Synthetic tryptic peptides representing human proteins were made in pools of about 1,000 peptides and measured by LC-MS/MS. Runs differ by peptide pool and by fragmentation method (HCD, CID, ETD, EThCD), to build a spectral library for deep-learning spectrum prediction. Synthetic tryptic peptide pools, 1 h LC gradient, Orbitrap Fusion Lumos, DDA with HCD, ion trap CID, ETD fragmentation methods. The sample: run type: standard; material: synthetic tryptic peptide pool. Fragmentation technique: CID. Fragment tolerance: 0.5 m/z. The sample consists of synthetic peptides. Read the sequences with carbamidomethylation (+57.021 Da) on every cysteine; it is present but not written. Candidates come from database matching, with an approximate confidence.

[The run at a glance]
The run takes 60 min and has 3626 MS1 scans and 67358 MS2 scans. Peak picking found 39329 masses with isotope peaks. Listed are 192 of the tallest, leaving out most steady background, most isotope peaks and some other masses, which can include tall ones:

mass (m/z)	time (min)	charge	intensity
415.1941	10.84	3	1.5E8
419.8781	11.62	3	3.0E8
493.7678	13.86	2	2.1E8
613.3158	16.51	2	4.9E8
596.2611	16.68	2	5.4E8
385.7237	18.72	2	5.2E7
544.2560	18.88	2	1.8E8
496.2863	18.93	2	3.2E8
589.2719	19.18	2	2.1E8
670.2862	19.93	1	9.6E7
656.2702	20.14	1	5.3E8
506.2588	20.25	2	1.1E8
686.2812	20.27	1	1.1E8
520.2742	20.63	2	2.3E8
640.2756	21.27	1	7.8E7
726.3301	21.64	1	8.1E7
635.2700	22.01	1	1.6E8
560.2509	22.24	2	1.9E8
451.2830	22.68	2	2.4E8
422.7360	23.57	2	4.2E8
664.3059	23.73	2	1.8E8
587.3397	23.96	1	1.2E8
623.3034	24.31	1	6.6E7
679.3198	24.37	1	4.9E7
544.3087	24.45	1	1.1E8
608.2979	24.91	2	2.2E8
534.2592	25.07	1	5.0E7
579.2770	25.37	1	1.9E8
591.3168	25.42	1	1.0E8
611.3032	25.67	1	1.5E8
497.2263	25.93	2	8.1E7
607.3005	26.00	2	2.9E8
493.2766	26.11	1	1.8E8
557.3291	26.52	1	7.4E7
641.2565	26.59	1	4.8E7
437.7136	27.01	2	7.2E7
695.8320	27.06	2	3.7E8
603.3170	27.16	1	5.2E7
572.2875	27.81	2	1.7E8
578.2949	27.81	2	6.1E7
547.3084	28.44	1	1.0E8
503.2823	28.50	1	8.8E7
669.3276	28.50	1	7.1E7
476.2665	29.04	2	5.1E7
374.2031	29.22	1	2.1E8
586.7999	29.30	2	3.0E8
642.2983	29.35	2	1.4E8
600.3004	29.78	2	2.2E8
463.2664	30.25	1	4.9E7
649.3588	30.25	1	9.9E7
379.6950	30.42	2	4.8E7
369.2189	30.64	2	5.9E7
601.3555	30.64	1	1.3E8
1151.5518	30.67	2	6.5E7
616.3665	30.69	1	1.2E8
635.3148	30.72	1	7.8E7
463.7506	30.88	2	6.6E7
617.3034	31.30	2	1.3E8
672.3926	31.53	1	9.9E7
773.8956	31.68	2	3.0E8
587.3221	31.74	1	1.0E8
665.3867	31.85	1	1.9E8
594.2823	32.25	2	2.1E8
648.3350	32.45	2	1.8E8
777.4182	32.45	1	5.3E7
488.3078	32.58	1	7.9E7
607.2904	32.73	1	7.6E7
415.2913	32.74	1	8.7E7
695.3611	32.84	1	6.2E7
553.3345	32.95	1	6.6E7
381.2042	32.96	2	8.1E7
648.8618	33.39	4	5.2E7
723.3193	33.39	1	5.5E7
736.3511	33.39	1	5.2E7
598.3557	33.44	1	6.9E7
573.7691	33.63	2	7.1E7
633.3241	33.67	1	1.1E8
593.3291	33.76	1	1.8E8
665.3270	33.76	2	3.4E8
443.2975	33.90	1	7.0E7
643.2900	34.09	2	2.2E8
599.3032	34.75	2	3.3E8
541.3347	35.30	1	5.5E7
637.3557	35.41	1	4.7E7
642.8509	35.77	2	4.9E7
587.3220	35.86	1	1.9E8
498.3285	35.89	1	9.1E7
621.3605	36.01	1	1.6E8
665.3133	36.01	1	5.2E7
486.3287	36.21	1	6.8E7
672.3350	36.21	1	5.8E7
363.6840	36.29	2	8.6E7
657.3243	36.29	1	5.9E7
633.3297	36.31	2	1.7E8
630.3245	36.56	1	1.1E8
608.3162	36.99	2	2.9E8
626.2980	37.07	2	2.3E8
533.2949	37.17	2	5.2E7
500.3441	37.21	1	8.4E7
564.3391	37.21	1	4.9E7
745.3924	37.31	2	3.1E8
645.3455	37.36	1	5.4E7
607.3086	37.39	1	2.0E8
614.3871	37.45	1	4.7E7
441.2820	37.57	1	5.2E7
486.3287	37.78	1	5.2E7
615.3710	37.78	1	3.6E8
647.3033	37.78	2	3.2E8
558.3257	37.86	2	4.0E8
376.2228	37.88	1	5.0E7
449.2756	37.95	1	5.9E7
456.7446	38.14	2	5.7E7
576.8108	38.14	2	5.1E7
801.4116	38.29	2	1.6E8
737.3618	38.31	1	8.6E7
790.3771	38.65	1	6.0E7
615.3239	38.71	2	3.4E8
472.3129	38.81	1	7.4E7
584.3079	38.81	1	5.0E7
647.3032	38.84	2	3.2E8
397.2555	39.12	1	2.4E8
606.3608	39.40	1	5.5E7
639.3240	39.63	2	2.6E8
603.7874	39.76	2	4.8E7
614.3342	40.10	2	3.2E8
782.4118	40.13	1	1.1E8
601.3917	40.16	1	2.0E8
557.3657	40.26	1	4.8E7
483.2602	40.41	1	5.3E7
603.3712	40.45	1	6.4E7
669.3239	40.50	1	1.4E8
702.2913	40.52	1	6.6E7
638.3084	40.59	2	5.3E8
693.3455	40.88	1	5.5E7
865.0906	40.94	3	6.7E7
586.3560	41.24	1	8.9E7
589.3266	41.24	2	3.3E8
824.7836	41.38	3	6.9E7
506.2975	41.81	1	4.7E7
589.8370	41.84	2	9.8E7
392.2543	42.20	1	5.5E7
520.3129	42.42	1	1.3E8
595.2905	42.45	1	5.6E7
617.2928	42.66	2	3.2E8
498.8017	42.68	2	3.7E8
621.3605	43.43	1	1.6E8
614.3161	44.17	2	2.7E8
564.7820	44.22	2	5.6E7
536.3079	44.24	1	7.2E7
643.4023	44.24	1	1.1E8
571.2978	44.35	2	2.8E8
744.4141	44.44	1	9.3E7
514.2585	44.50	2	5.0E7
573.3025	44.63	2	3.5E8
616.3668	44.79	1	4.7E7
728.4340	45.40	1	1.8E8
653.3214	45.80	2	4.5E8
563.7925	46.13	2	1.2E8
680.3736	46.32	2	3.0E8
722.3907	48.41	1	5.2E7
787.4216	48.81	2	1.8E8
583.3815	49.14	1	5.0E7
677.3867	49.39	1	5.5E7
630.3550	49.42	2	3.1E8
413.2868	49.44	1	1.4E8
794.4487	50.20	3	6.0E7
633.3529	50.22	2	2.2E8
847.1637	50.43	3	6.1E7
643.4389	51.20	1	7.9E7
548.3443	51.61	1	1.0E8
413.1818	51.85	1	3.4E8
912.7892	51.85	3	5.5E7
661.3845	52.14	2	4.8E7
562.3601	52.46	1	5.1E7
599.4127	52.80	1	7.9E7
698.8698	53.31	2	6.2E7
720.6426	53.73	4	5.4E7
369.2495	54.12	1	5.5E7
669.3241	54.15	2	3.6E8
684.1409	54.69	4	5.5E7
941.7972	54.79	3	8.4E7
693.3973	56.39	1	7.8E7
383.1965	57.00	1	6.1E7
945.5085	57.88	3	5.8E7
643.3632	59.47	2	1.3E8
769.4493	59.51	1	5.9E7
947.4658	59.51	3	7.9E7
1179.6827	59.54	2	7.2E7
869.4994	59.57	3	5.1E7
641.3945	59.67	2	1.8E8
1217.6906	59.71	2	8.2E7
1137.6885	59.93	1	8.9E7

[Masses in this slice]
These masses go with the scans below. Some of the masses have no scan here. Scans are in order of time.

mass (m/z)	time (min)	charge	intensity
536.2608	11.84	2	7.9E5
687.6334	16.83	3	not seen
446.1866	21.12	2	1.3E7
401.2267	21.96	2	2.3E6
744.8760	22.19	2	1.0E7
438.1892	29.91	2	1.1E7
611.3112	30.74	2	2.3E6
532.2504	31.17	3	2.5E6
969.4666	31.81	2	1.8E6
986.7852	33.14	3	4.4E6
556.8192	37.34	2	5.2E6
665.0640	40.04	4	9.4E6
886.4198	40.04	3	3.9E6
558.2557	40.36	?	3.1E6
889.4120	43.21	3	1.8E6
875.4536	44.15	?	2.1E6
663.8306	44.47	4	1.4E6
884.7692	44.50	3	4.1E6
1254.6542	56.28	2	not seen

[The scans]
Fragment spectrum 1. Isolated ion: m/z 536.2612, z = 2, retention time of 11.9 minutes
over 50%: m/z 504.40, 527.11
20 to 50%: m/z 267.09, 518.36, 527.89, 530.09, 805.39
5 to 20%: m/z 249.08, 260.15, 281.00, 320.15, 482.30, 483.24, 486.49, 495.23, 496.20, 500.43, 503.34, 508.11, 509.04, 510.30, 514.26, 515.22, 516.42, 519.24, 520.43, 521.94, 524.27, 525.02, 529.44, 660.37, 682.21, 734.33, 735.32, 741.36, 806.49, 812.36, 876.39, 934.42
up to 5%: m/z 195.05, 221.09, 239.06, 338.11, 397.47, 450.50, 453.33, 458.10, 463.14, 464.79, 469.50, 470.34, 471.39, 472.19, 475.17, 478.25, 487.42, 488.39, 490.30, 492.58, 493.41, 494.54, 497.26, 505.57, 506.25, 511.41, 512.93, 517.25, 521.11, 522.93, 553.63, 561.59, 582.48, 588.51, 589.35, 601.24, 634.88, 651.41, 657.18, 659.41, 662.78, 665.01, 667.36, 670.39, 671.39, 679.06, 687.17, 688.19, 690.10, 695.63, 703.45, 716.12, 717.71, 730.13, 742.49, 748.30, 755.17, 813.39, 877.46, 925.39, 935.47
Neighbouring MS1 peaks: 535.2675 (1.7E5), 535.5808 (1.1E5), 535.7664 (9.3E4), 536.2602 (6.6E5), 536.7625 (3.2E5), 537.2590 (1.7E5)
Possible peptides:
#1 HEAPM(+15.99)TEIK (99%)
Assigned peaks: 239.06 (a2+); 249.08 (b2-H2O+); 260.15 (y2+); 267.09 (b2+); 320.15 (b3-H2O+); 338.11 (b3+); 490.30 (y4+); 527.11 (prec-H2O++); 734.33 (y6+); 735.32 (y6+ iso1); 805.39 (y7+); 806.49 (y7+ iso1); 812.36 (b7+); 813.39 (b7+ iso1); 925.39 (b8+); 934.42 (y8+); 935.47 (y8+ iso1)

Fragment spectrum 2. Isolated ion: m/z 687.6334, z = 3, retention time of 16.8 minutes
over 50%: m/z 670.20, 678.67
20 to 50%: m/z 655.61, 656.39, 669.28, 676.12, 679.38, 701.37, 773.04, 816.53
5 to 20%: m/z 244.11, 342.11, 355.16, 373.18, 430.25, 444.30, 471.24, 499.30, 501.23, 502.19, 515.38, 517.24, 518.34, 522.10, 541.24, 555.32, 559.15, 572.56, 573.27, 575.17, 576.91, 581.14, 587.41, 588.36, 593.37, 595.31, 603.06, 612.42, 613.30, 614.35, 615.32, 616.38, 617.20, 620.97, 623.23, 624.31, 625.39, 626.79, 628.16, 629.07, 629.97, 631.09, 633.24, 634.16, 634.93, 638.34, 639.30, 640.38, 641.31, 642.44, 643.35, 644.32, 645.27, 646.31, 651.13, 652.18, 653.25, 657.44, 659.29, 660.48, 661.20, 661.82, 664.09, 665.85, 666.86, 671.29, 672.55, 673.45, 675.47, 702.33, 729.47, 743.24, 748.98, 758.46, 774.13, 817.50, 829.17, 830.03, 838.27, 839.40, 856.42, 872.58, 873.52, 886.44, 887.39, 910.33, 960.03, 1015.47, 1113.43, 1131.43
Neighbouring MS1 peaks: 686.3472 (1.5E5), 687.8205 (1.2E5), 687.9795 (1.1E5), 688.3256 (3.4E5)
Possible peptides:
#1 EADGAGEAGEAGETAPEDEKK (90%)
Assigned peaks: 355.16 (b4-H2O+); 373.18 (b4+); 444.30 (b5+ or b10++); 501.23 (b6+); 502.19 (b6+ iso1); 623.23 (b14++); 701.37 (b8+); 702.33 (b8+ iso1); 758.46 (b9+); 816.53 (y7+); 817.50 (y7+ iso1); 1015.47 (b12+)

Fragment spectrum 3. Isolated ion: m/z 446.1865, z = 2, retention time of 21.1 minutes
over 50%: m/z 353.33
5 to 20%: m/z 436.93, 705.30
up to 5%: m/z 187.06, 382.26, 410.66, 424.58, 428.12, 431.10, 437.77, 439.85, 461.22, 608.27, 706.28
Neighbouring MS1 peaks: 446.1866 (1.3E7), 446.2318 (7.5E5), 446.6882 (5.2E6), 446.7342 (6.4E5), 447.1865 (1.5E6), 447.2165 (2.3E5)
Possible peptides:
#1 ADPFSAM(+15.99)H (99%)
Assigned peaks: 187.06 (b2+); 353.33 (y6++); 705.30 (y6+); 706.28 (y6+ iso1)

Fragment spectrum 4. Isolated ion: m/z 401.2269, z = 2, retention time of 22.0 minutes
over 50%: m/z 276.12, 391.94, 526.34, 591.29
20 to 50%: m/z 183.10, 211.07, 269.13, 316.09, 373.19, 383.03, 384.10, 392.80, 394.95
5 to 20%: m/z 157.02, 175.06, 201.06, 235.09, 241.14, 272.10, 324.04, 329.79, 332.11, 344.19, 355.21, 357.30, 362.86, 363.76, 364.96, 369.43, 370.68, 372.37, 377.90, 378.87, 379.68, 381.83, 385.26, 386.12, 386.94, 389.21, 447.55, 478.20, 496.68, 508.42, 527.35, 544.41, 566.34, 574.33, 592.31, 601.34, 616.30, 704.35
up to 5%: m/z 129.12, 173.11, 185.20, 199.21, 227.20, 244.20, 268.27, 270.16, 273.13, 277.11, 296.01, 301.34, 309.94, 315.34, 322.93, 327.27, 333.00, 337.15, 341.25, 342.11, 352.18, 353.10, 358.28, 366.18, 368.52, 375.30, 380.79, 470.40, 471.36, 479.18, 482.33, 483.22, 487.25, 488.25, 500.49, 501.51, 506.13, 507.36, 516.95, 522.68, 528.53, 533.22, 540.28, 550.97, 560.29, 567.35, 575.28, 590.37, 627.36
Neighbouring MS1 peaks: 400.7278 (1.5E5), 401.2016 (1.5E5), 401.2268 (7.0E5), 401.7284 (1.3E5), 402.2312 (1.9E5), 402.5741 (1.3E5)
Possible peptides:
#1 PLLSDTR (98%)
Assigned peaks: 175.06 (y1+); 183.10 (a2+); 211.07 (b2+); 276.12 (y2+); 373.19 (y3-H2O+); 391.94 (prec-H2O++); 478.20 (y4+); 479.18 (y4+ iso1); 526.34 (b5+); 527.35 (b5+ iso1); 591.29 (y5+); 592.31 (y5+ iso1); 627.36 (b6+); 704.35 (y6+)

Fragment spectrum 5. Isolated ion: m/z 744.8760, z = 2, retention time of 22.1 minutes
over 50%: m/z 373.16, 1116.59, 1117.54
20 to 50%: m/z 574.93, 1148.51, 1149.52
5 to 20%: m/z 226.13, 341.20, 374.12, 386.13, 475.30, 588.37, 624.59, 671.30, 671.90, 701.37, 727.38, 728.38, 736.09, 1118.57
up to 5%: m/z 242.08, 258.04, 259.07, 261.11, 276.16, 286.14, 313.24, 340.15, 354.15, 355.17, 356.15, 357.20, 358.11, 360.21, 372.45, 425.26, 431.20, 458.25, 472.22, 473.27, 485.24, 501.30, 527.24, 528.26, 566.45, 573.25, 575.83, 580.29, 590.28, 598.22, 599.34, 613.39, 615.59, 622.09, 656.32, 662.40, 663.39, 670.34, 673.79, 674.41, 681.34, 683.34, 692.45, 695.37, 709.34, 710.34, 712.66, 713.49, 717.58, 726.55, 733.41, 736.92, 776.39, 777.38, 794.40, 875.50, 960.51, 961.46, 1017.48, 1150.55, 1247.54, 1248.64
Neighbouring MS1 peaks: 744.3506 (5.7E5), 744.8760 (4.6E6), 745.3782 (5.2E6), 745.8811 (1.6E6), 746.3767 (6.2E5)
Possible peptides:
#1 AAVVPQEHQGVPQE (99%)
Assigned peaks: 242.08 (b3+); 258.04 (y2-H2O+); 313.24 (a4+); 341.20 (b4+); 356.15 (y3-NH3+); 357.20 (y3-NH3+ iso1); 373.16 (y3+); 374.12 (y3+ iso1); 574.93 (y10++); 624.59 (y11++); 671.30 (b13++); 709.34 (y13++); 736.09 (prec-H2O++); 776.39 (y7-H2O+); 1116.59 (b11+); 1117.54 (b11+ iso1); 1148.51 (y10+); 1149.52 (y10+ iso1)

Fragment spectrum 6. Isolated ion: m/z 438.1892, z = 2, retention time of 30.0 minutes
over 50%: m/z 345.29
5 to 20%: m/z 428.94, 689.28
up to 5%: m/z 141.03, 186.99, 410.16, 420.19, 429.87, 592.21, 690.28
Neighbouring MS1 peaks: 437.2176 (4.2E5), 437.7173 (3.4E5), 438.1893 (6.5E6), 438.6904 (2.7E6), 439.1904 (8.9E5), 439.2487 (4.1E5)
Relative to scan 3, the neutral mass is about 15.99 Da lighter. Shared peaks include that scan's b2+. Moved by the same mass, divided by the ion's charge: scan 3's y6+ to 689.28, y6++ to 345.29.
Possible peptides:
#1 ADPFSAMH (85%)
Assigned peaks: 186.99 (b2+); 345.29 (y6++); 689.28 (y6+); 690.28 (y6+ iso1)

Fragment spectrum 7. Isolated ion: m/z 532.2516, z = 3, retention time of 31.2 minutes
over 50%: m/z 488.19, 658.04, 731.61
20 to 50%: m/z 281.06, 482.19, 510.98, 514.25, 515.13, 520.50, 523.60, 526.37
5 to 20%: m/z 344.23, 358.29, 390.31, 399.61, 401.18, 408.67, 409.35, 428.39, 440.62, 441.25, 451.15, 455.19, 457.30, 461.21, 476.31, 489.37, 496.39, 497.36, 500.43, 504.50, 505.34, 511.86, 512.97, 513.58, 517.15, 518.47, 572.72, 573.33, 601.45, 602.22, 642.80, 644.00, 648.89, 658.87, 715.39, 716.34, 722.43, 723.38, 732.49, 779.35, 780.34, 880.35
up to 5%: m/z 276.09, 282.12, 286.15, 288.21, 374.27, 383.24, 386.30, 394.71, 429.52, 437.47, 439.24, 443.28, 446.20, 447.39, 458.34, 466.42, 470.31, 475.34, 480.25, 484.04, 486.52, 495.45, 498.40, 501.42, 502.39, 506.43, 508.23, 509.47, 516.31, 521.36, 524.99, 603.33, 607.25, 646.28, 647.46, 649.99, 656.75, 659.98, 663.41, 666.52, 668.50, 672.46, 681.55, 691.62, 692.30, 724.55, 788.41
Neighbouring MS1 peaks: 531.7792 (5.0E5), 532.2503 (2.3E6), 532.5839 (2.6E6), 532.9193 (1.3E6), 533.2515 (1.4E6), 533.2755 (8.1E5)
Possible peptides:
#1 GHMLYLTGDRGIM(+15.99)D (99%)
Assigned peaks: 281.06 (y2+); 390.31 (y7++); 408.67 (b7++); 439.24 (b4+); 440.62 (y8++); 451.15 (y4+); 488.19 (b13+++); 526.37 (prec-H2O+++); 607.25 (y5+); 648.89 (b12-H2O++); 658.04 (b12++); 715.39 (b6+); 716.34 (b6+ iso1); 722.43 (y6+ or b13-H2O++); 731.61 (b13++); 779.35 (y7+); 780.34 (y7+ iso1); 880.35 (y8+)

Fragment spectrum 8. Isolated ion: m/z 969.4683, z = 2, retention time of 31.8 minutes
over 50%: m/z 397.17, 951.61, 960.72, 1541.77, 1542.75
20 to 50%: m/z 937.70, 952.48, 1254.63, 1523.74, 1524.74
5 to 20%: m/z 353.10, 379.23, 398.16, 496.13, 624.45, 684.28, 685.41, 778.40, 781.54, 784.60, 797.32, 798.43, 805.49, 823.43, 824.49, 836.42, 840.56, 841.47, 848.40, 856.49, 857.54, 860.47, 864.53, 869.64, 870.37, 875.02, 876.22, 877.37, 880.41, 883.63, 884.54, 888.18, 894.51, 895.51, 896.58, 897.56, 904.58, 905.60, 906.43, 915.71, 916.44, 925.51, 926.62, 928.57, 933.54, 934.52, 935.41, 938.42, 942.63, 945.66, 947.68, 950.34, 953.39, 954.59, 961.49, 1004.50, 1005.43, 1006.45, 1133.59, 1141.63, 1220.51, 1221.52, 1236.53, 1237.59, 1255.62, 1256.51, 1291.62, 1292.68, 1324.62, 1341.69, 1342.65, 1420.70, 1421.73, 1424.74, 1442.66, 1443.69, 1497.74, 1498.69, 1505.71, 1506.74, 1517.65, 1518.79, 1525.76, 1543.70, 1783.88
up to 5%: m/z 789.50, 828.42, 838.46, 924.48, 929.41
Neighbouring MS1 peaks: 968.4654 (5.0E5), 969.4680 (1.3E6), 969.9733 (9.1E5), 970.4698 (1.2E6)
Possible peptides:
#1 EQIFEASQAHLSTVPGSH (99%)
Assigned peaks: 353.10 (b3-H2O+); 379.23 (y4-H2O+); 397.17 (y4+); 398.16 (y4+ iso1); 496.13 (y5+); 684.28 (y7+); 685.41 (y7+ iso1); 784.60 (y15++); 797.32 (y8+); 805.49 (b7+); 933.54 (b8+); 934.52 (y9+); 935.41 (y9+ iso1); 960.72 (prec-H2O++); 1004.50 (b9+); 1005.43 (y10+); 1006.45 (y10+ iso1); 1133.59 (y11+); 1141.63 (b10+); 1220.51 (y12+); 1236.53 (b11-H2O+); 1254.63 (b11+); 1255.62 (b11+ iso1); 1291.62 (y13+); 1292.68 (y13+ iso1); 1324.62 (b12-NH3+); 1341.69 (b12+); 1342.65 (b12+ iso1); 1420.70 (y14+); 1421.73 (y14+ iso1); 1424.74 (b13-H2O+); 1442.66 (b13+); 1443.69 (b13+ iso1); 1523.74 (b14-H2O+); 1524.74 (b14-NH3+); 1525.76 (b14-NH3+ iso1); 1541.77 (b14+); 1542.75 (b14+ iso1)

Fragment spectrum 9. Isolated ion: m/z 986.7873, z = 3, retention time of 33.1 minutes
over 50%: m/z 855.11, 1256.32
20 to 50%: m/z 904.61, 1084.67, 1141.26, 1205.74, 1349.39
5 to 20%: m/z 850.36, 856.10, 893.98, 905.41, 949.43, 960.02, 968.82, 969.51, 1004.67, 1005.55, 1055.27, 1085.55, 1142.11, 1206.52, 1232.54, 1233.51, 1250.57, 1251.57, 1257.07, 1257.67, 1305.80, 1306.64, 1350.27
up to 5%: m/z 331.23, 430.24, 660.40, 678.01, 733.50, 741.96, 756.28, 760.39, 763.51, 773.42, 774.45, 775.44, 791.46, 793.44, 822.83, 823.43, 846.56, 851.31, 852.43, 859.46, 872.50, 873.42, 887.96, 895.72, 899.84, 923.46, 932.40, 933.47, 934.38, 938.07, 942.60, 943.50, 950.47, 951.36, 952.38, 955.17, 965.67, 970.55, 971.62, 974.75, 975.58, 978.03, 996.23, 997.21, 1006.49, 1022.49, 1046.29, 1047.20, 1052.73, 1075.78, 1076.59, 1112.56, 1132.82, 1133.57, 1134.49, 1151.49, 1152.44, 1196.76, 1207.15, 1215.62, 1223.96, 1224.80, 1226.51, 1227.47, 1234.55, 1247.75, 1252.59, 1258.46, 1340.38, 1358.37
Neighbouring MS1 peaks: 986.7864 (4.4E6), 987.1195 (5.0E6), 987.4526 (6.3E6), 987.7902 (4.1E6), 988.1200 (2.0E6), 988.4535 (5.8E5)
Possible peptides:
#1 FNSVTELCAEVPEQKNYVGM(+15.99)QNCPK (99%)
Assigned peaks: 331.23 (b3-H2O+); 430.24 (b4-H2O+); 741.96 (y12++); 773.42 (b7-H2O+); 791.46 (b7+); 850.36 (y7+); 851.31 (y7+ iso1); 855.11 (y14++); 893.98 (y23-H2O+++); 904.61 (y15++); 933.47 (b8-H2O+); 949.43 (y8+); 950.47 (y8+ iso1); 968.82 (y16++); 1004.67 (y17++); 1084.67 (y18++); 1133.57 (b10-H2O+); 1134.49 (b10-NH3+); 1141.26 (y19++); 1151.49 (b10+); 1152.44 (b10+ iso1); 1205.74 (y20++); 1226.51 (y10+); 1227.47 (y10+ iso1); 1232.54 (b11-H2O+); 1233.51 (b11-NH3+); 1234.55 (b11-NH3+ iso1); 1250.57 (b11+); 1251.57 (b11+ iso1); 1256.32 (y21++); 1305.80 (y22++); 1349.39 (y23++ or b23-H2O++)

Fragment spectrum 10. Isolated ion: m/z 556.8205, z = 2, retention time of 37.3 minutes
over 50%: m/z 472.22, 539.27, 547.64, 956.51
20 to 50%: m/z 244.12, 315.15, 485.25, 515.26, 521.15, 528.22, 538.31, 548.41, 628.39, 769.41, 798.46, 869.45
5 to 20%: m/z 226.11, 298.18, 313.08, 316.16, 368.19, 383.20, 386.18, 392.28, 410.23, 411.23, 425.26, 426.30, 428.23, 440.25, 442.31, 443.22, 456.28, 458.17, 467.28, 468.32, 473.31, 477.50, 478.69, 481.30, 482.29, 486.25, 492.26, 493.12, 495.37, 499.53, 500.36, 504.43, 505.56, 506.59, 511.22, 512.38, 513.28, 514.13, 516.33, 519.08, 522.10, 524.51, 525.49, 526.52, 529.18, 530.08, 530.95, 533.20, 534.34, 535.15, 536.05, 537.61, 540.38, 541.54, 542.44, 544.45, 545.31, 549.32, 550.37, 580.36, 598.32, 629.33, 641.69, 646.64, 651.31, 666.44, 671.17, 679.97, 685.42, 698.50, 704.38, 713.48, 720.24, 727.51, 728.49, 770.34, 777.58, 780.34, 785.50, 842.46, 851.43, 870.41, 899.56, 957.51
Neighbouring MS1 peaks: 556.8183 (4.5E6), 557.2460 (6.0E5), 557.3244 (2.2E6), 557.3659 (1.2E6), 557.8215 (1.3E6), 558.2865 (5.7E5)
Possible peptides:
#1 GVGGDVLSLAPK (99%)
Assigned peaks: 226.11 (y2-H2O+); 244.12 (y2+); 298.18 (y3-NH3+); 315.15 (y3+); 368.19 (b5-H2O+); 386.18 (b5+); 410.23 (y4-H2O+); 411.23 (y4-NH3+); 428.23 (y4+); 467.28 (b6-H2O+); 485.25 (b6+); 486.25 (b6+ iso1); 515.26 (y5+); 516.33 (y5+ iso1); 547.64 (prec-H2O++); 580.36 (b7-H2O+); 598.32 (b7+); 628.39 (y6+); 629.33 (y6+ iso1); 685.42 (b8+); 727.51 (y7+); 728.49 (y7+ iso1); 780.34 (b9-H2O+); 798.46 (b9+); 842.46 (y8+); 851.43 (b10-H2O+); 869.45 (b10+); 870.41 (b10+ iso1); 899.56 (y9+); 956.51 (y10+); 957.51 (y10+ iso1)

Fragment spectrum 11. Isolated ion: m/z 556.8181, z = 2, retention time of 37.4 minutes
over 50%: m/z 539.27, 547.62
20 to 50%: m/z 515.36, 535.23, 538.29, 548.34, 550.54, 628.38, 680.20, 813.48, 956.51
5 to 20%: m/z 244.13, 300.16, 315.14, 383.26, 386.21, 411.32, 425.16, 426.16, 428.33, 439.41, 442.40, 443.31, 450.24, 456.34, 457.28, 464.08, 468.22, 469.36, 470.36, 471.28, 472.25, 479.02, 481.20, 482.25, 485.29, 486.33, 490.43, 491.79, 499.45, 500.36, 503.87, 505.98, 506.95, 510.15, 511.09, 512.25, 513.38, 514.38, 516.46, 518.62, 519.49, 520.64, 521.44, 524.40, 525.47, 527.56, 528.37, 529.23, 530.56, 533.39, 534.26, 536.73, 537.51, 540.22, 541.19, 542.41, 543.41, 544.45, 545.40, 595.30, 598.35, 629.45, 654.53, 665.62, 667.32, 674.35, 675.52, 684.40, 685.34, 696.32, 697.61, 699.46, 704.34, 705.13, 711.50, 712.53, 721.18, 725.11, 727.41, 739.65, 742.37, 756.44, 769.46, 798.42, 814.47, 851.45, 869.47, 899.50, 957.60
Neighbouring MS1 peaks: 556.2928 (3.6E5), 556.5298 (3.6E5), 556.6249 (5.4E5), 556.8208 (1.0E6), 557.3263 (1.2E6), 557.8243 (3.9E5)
The same precursor as scan 10 and at about the same time. Recurring here: that scan's y2+, y3+, y4+, y5+, y6+, y7+, y9+ and y10+.
Possible peptides:
#1 GVGGDVLSLAPK (99%)
Assigned peaks: 244.13 (y2+); 315.14 (y3+); 386.21 (b5+); 411.32 (y4-NH3+); 428.33 (y4+); 450.24 (y9++); 485.29 (b6+); 515.36 (y5+); 516.46 (y5+ iso1); 528.37 (y11++); 547.62 (prec-H2O++); 598.35 (b7+); 628.38 (y6+); 629.45 (y6+ iso1); 667.32 (b8-H2O+); 685.34 (b8+); 727.41 (y7+); 798.42 (b9+); 851.45 (b10-H2O+); 869.47 (b10+); 899.50 (y9+); 956.51 (y10+); 957.60 (y10+ iso1)

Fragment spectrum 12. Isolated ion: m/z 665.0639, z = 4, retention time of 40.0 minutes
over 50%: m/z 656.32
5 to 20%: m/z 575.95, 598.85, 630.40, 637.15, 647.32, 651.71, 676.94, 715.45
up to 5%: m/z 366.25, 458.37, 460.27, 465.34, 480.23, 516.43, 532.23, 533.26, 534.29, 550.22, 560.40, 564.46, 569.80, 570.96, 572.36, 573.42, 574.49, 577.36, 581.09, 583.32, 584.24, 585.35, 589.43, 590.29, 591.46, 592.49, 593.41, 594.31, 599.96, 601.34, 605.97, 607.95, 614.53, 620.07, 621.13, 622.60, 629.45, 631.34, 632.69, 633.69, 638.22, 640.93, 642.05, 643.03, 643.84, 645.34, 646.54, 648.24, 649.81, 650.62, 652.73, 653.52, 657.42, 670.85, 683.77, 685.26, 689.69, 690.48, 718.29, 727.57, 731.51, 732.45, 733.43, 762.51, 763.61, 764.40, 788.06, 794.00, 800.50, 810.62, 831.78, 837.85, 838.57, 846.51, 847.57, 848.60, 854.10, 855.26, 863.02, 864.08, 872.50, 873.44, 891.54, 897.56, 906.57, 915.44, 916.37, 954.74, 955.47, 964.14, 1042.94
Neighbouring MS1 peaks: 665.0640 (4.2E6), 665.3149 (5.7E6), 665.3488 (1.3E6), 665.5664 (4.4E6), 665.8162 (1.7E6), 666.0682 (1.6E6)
Possible peptides:
#1 GDIHFDDDEHFTPPTSDTGISLLK (99%)
Assigned peaks: 460.27 (y4+); 573.42 (y5+); 574.49 (y5+ iso1); 630.40 (y6+); 631.34 (y6+ iso1); 656.32 (y13-H2O++); 715.45 (b12++); 731.51 (y7+); 732.45 (y7+ iso1); 846.51 (y8+); 847.57 (y8+ iso1)

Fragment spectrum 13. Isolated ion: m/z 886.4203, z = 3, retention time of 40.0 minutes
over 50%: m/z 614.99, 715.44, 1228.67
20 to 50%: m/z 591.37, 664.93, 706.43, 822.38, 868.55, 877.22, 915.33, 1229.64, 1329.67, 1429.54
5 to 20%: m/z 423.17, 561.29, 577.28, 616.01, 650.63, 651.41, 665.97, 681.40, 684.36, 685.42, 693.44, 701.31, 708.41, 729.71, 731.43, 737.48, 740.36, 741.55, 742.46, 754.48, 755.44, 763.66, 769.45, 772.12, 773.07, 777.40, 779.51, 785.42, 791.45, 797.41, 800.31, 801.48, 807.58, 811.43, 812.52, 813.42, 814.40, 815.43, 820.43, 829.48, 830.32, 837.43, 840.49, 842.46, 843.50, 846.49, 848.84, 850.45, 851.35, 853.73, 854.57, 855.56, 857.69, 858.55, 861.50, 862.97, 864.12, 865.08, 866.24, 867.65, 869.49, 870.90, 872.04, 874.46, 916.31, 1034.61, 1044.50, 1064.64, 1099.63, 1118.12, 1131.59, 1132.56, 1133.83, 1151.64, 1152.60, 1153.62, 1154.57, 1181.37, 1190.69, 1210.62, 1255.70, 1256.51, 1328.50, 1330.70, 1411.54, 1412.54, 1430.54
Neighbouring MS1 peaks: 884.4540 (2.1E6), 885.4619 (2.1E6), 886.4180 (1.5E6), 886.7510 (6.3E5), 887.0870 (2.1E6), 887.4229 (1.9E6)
Same neutral mass as scan 12, in a different charge state and at about the same time. The peaks in common include that scan's b12++, y7+ and y8+.
Possible peptides:
#1 GDIHFDDDEHFTPPTSDTGISLLK (99%)
Assigned peaks: 423.17 (b4+); 591.37 (b10++); 614.99 (y12++); 664.93 (b11++); 685.42 (b6+); 706.43 (b12-H2O++); 715.44 (b12++); 731.43 (y7+); 763.66 (b13++); 800.31 (b7+); 807.58 (y15++); 829.48 (y8-NH3+); 846.49 (y8+); 862.97 (b15++ or y16-H2O++); 867.65 (y23+++); 872.04 (y16++); 915.33 (b8+); 916.31 (b8+ iso1); 1034.61 (y10+); 1044.50 (y19++ or b9+); 1099.63 (b20++); 1118.12 (y20++); 1131.59 (y11+); 1132.56 (y11+ iso1); 1181.37 (b10+); 1210.62 (y12-H2O+); 1228.67 (y12+); 1229.64 (y12+ iso1); 1328.50 (b11+); 1329.67 (y13+); 1330.70 (y13+ iso1); 1411.54 (b12-H2O+); 1412.54 (b12-H2O+ iso1); 1429.54 (b12+); 1430.54 (b12+ iso1)

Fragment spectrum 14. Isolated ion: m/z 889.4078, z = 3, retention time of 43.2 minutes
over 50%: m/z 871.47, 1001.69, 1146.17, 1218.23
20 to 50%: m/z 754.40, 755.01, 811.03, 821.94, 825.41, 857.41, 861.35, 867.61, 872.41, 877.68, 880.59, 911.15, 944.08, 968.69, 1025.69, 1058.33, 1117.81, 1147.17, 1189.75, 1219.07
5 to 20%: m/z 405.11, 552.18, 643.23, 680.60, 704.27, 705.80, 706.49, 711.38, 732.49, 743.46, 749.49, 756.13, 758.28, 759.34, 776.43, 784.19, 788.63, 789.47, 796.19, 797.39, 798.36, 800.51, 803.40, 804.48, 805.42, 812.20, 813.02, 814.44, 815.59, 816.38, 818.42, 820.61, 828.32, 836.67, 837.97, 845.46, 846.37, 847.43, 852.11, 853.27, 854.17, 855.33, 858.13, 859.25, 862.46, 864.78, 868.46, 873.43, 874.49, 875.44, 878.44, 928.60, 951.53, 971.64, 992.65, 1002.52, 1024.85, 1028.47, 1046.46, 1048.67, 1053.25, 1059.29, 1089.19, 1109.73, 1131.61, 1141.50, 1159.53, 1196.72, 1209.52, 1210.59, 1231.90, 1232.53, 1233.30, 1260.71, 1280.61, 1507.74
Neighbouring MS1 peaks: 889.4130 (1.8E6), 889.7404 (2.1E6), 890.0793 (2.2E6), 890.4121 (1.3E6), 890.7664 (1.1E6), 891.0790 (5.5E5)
Possible peptides:
#1 CAGSGGQLDSILPHQSPAWGPWGCK (90%)
Assigned peaks: 704.27 (y6+); 705.80 (y12++); 754.40 (y13++); 811.03 (y14++); 828.32 (b9-H2O+); 846.37 (b9+); 867.61 (y15++); 911.15 (y16++); 968.69 (y17++); 1001.69 (b20-H2O++); 1028.47 (b11-H2O+); 1046.46 (b11+); 1058.33 (y9+); 1089.19 (y19++); 1117.81 (y20++); 1146.17 (y21++); 1159.53 (b12+); 1189.75 (y22++); 1218.23 (y23++); 1260.71 (b24++); 1507.74 (y13+)

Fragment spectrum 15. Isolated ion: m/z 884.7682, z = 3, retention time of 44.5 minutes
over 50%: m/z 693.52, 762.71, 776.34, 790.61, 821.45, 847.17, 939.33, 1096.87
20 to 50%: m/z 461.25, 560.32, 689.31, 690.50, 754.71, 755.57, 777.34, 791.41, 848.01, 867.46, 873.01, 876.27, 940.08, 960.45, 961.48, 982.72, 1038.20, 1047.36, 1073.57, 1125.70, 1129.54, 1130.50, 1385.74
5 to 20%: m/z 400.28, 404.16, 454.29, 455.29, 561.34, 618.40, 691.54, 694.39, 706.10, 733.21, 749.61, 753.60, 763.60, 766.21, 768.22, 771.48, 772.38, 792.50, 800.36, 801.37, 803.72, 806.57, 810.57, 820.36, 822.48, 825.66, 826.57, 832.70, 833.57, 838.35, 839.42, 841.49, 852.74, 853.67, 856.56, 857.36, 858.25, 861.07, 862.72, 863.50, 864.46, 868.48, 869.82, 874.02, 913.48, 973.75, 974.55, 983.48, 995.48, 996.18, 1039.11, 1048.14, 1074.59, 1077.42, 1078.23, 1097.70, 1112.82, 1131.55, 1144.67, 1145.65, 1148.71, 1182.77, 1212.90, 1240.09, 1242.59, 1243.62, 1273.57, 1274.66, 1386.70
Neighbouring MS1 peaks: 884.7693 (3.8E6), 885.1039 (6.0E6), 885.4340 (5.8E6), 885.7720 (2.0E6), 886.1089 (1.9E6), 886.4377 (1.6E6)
Possible peptides:
#1 DLEAAYHITDIHEALALSEVGNDR (99%)
Assigned peaks: 404.16 (y3+); 461.25 (y4+); 560.32 (y5+); 561.34 (y5+ iso1); 689.31 (y6+); 706.10 (y13++); 762.71 (y14++); 772.38 (a7+); 776.34 (y7+); 777.34 (y7+ iso1); 790.61 (b14++); 800.36 (b7+); 847.17 (b15++); 913.48 (b8+); 939.33 (b17++); 960.45 (y9+); 961.48 (y9+ iso1); 982.72 (b18++); 995.48 (y18++); 1047.36 (b19++); 1073.57 (y10+); 1074.59 (y10+ iso1); 1096.87 (b20++); 1112.82 (y20++); 1129.54 (b10+); 1130.50 (b10+ iso1); 1144.67 (y11+); 1145.65 (y11+ iso1); 1242.59 (b11+); 1243.62 (b11+ iso1); 1273.57 (y12+); 1274.66 (y12+ iso1)

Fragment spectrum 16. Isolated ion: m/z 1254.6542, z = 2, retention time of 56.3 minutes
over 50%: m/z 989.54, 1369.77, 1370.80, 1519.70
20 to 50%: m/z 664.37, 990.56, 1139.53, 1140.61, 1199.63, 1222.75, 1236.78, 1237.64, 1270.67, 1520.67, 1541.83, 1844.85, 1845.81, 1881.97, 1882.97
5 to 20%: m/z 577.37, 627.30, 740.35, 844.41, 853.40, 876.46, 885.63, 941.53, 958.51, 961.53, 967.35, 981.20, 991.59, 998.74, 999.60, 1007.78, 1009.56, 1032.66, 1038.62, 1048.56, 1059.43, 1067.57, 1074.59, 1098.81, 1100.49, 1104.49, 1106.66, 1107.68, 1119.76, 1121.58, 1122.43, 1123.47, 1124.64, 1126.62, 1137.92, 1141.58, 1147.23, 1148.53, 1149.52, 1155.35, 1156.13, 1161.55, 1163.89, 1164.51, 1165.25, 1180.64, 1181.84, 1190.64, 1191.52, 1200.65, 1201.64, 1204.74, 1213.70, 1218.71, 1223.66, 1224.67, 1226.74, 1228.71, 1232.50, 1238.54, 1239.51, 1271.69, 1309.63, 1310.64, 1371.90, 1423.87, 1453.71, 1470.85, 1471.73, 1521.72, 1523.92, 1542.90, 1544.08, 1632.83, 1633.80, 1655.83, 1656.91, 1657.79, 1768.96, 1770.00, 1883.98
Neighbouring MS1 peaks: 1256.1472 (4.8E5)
Possible peptides:
#1 VLNHLSPDLPLAVTANLIDSENY (99%)
Assigned peaks: 577.37 (b5+); 627.30 (y5+); 664.37 (b6+); 740.35 (y6+); 853.40 (y7+); 876.46 (b8+); 941.53 (b18++); 961.53 (a9+); 967.35 (y8+); 989.54 (b9+); 990.56 (b9+ iso1); 1122.43 (y10-NH3+); 1139.53 (y10+); 1140.61 (y10+ iso1); 1148.53 (y21++); 1199.63 (b11+); 1200.65 (b11+ iso1); 1238.54 (y11+); 1239.51 (y11+ iso1); 1270.67 (b12+); 1271.69 (b12+ iso1); 1309.63 (y12+); 1310.64 (y12+ iso1); 1369.77 (b13+); 1370.80 (b13+ iso1); 1453.71 (b14-NH3+); 1470.85 (b14+); 1471.73 (b14+ iso1); 1519.70 (y14+); 1520.67 (y14+ iso1); 1541.83 (b15+); 1542.90 (b15+ iso1); 1632.83 (y15+); 1633.80 (y15+ iso1); 1655.83 (b16+); 1656.91 (b16+ iso1); 1768.96 (b17+); 1770.00 (b17+ iso1); 1844.85 (y17+); 1845.81 (y17+ iso1); 1881.97 (b18+); 1882.97 (b18+ iso1)

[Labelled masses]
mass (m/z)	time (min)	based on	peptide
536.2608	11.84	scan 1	HEAPM(+15.99)TEIK
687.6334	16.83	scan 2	EADGAGEAGEAGETAPEDEKK
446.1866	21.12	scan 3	ADPFSAM(+15.99)H
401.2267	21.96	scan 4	PLLSDTR
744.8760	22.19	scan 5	AAVVPQEHQGVPQE
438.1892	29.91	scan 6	ADPFSAMH
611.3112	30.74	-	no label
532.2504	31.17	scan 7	GHMLYLTGDRGIM(+15.99)D
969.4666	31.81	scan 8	EQIFEASQAHLSTVPGSH
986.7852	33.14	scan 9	FNSVTELCAEVPEQKNYVGM(+15.99)QNCPK
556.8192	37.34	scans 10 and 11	GVGGDVLSLAPK
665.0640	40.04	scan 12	GDIHFDDDEHFTPPTSDTGISLLK
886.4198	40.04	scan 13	GDIHFDDDEHFTPPTSDTGISLLK
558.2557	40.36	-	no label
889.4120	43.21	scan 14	CAGSGGQLDSILPHQSPAWGPWGCK
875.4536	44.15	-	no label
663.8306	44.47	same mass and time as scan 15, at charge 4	DLEAAYHITDIHEALALSEVGNDR
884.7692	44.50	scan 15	DLEAAYHITDIHEALALSEVGNDR
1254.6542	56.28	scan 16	VLNHLSPDLPLAVTANLIDSENY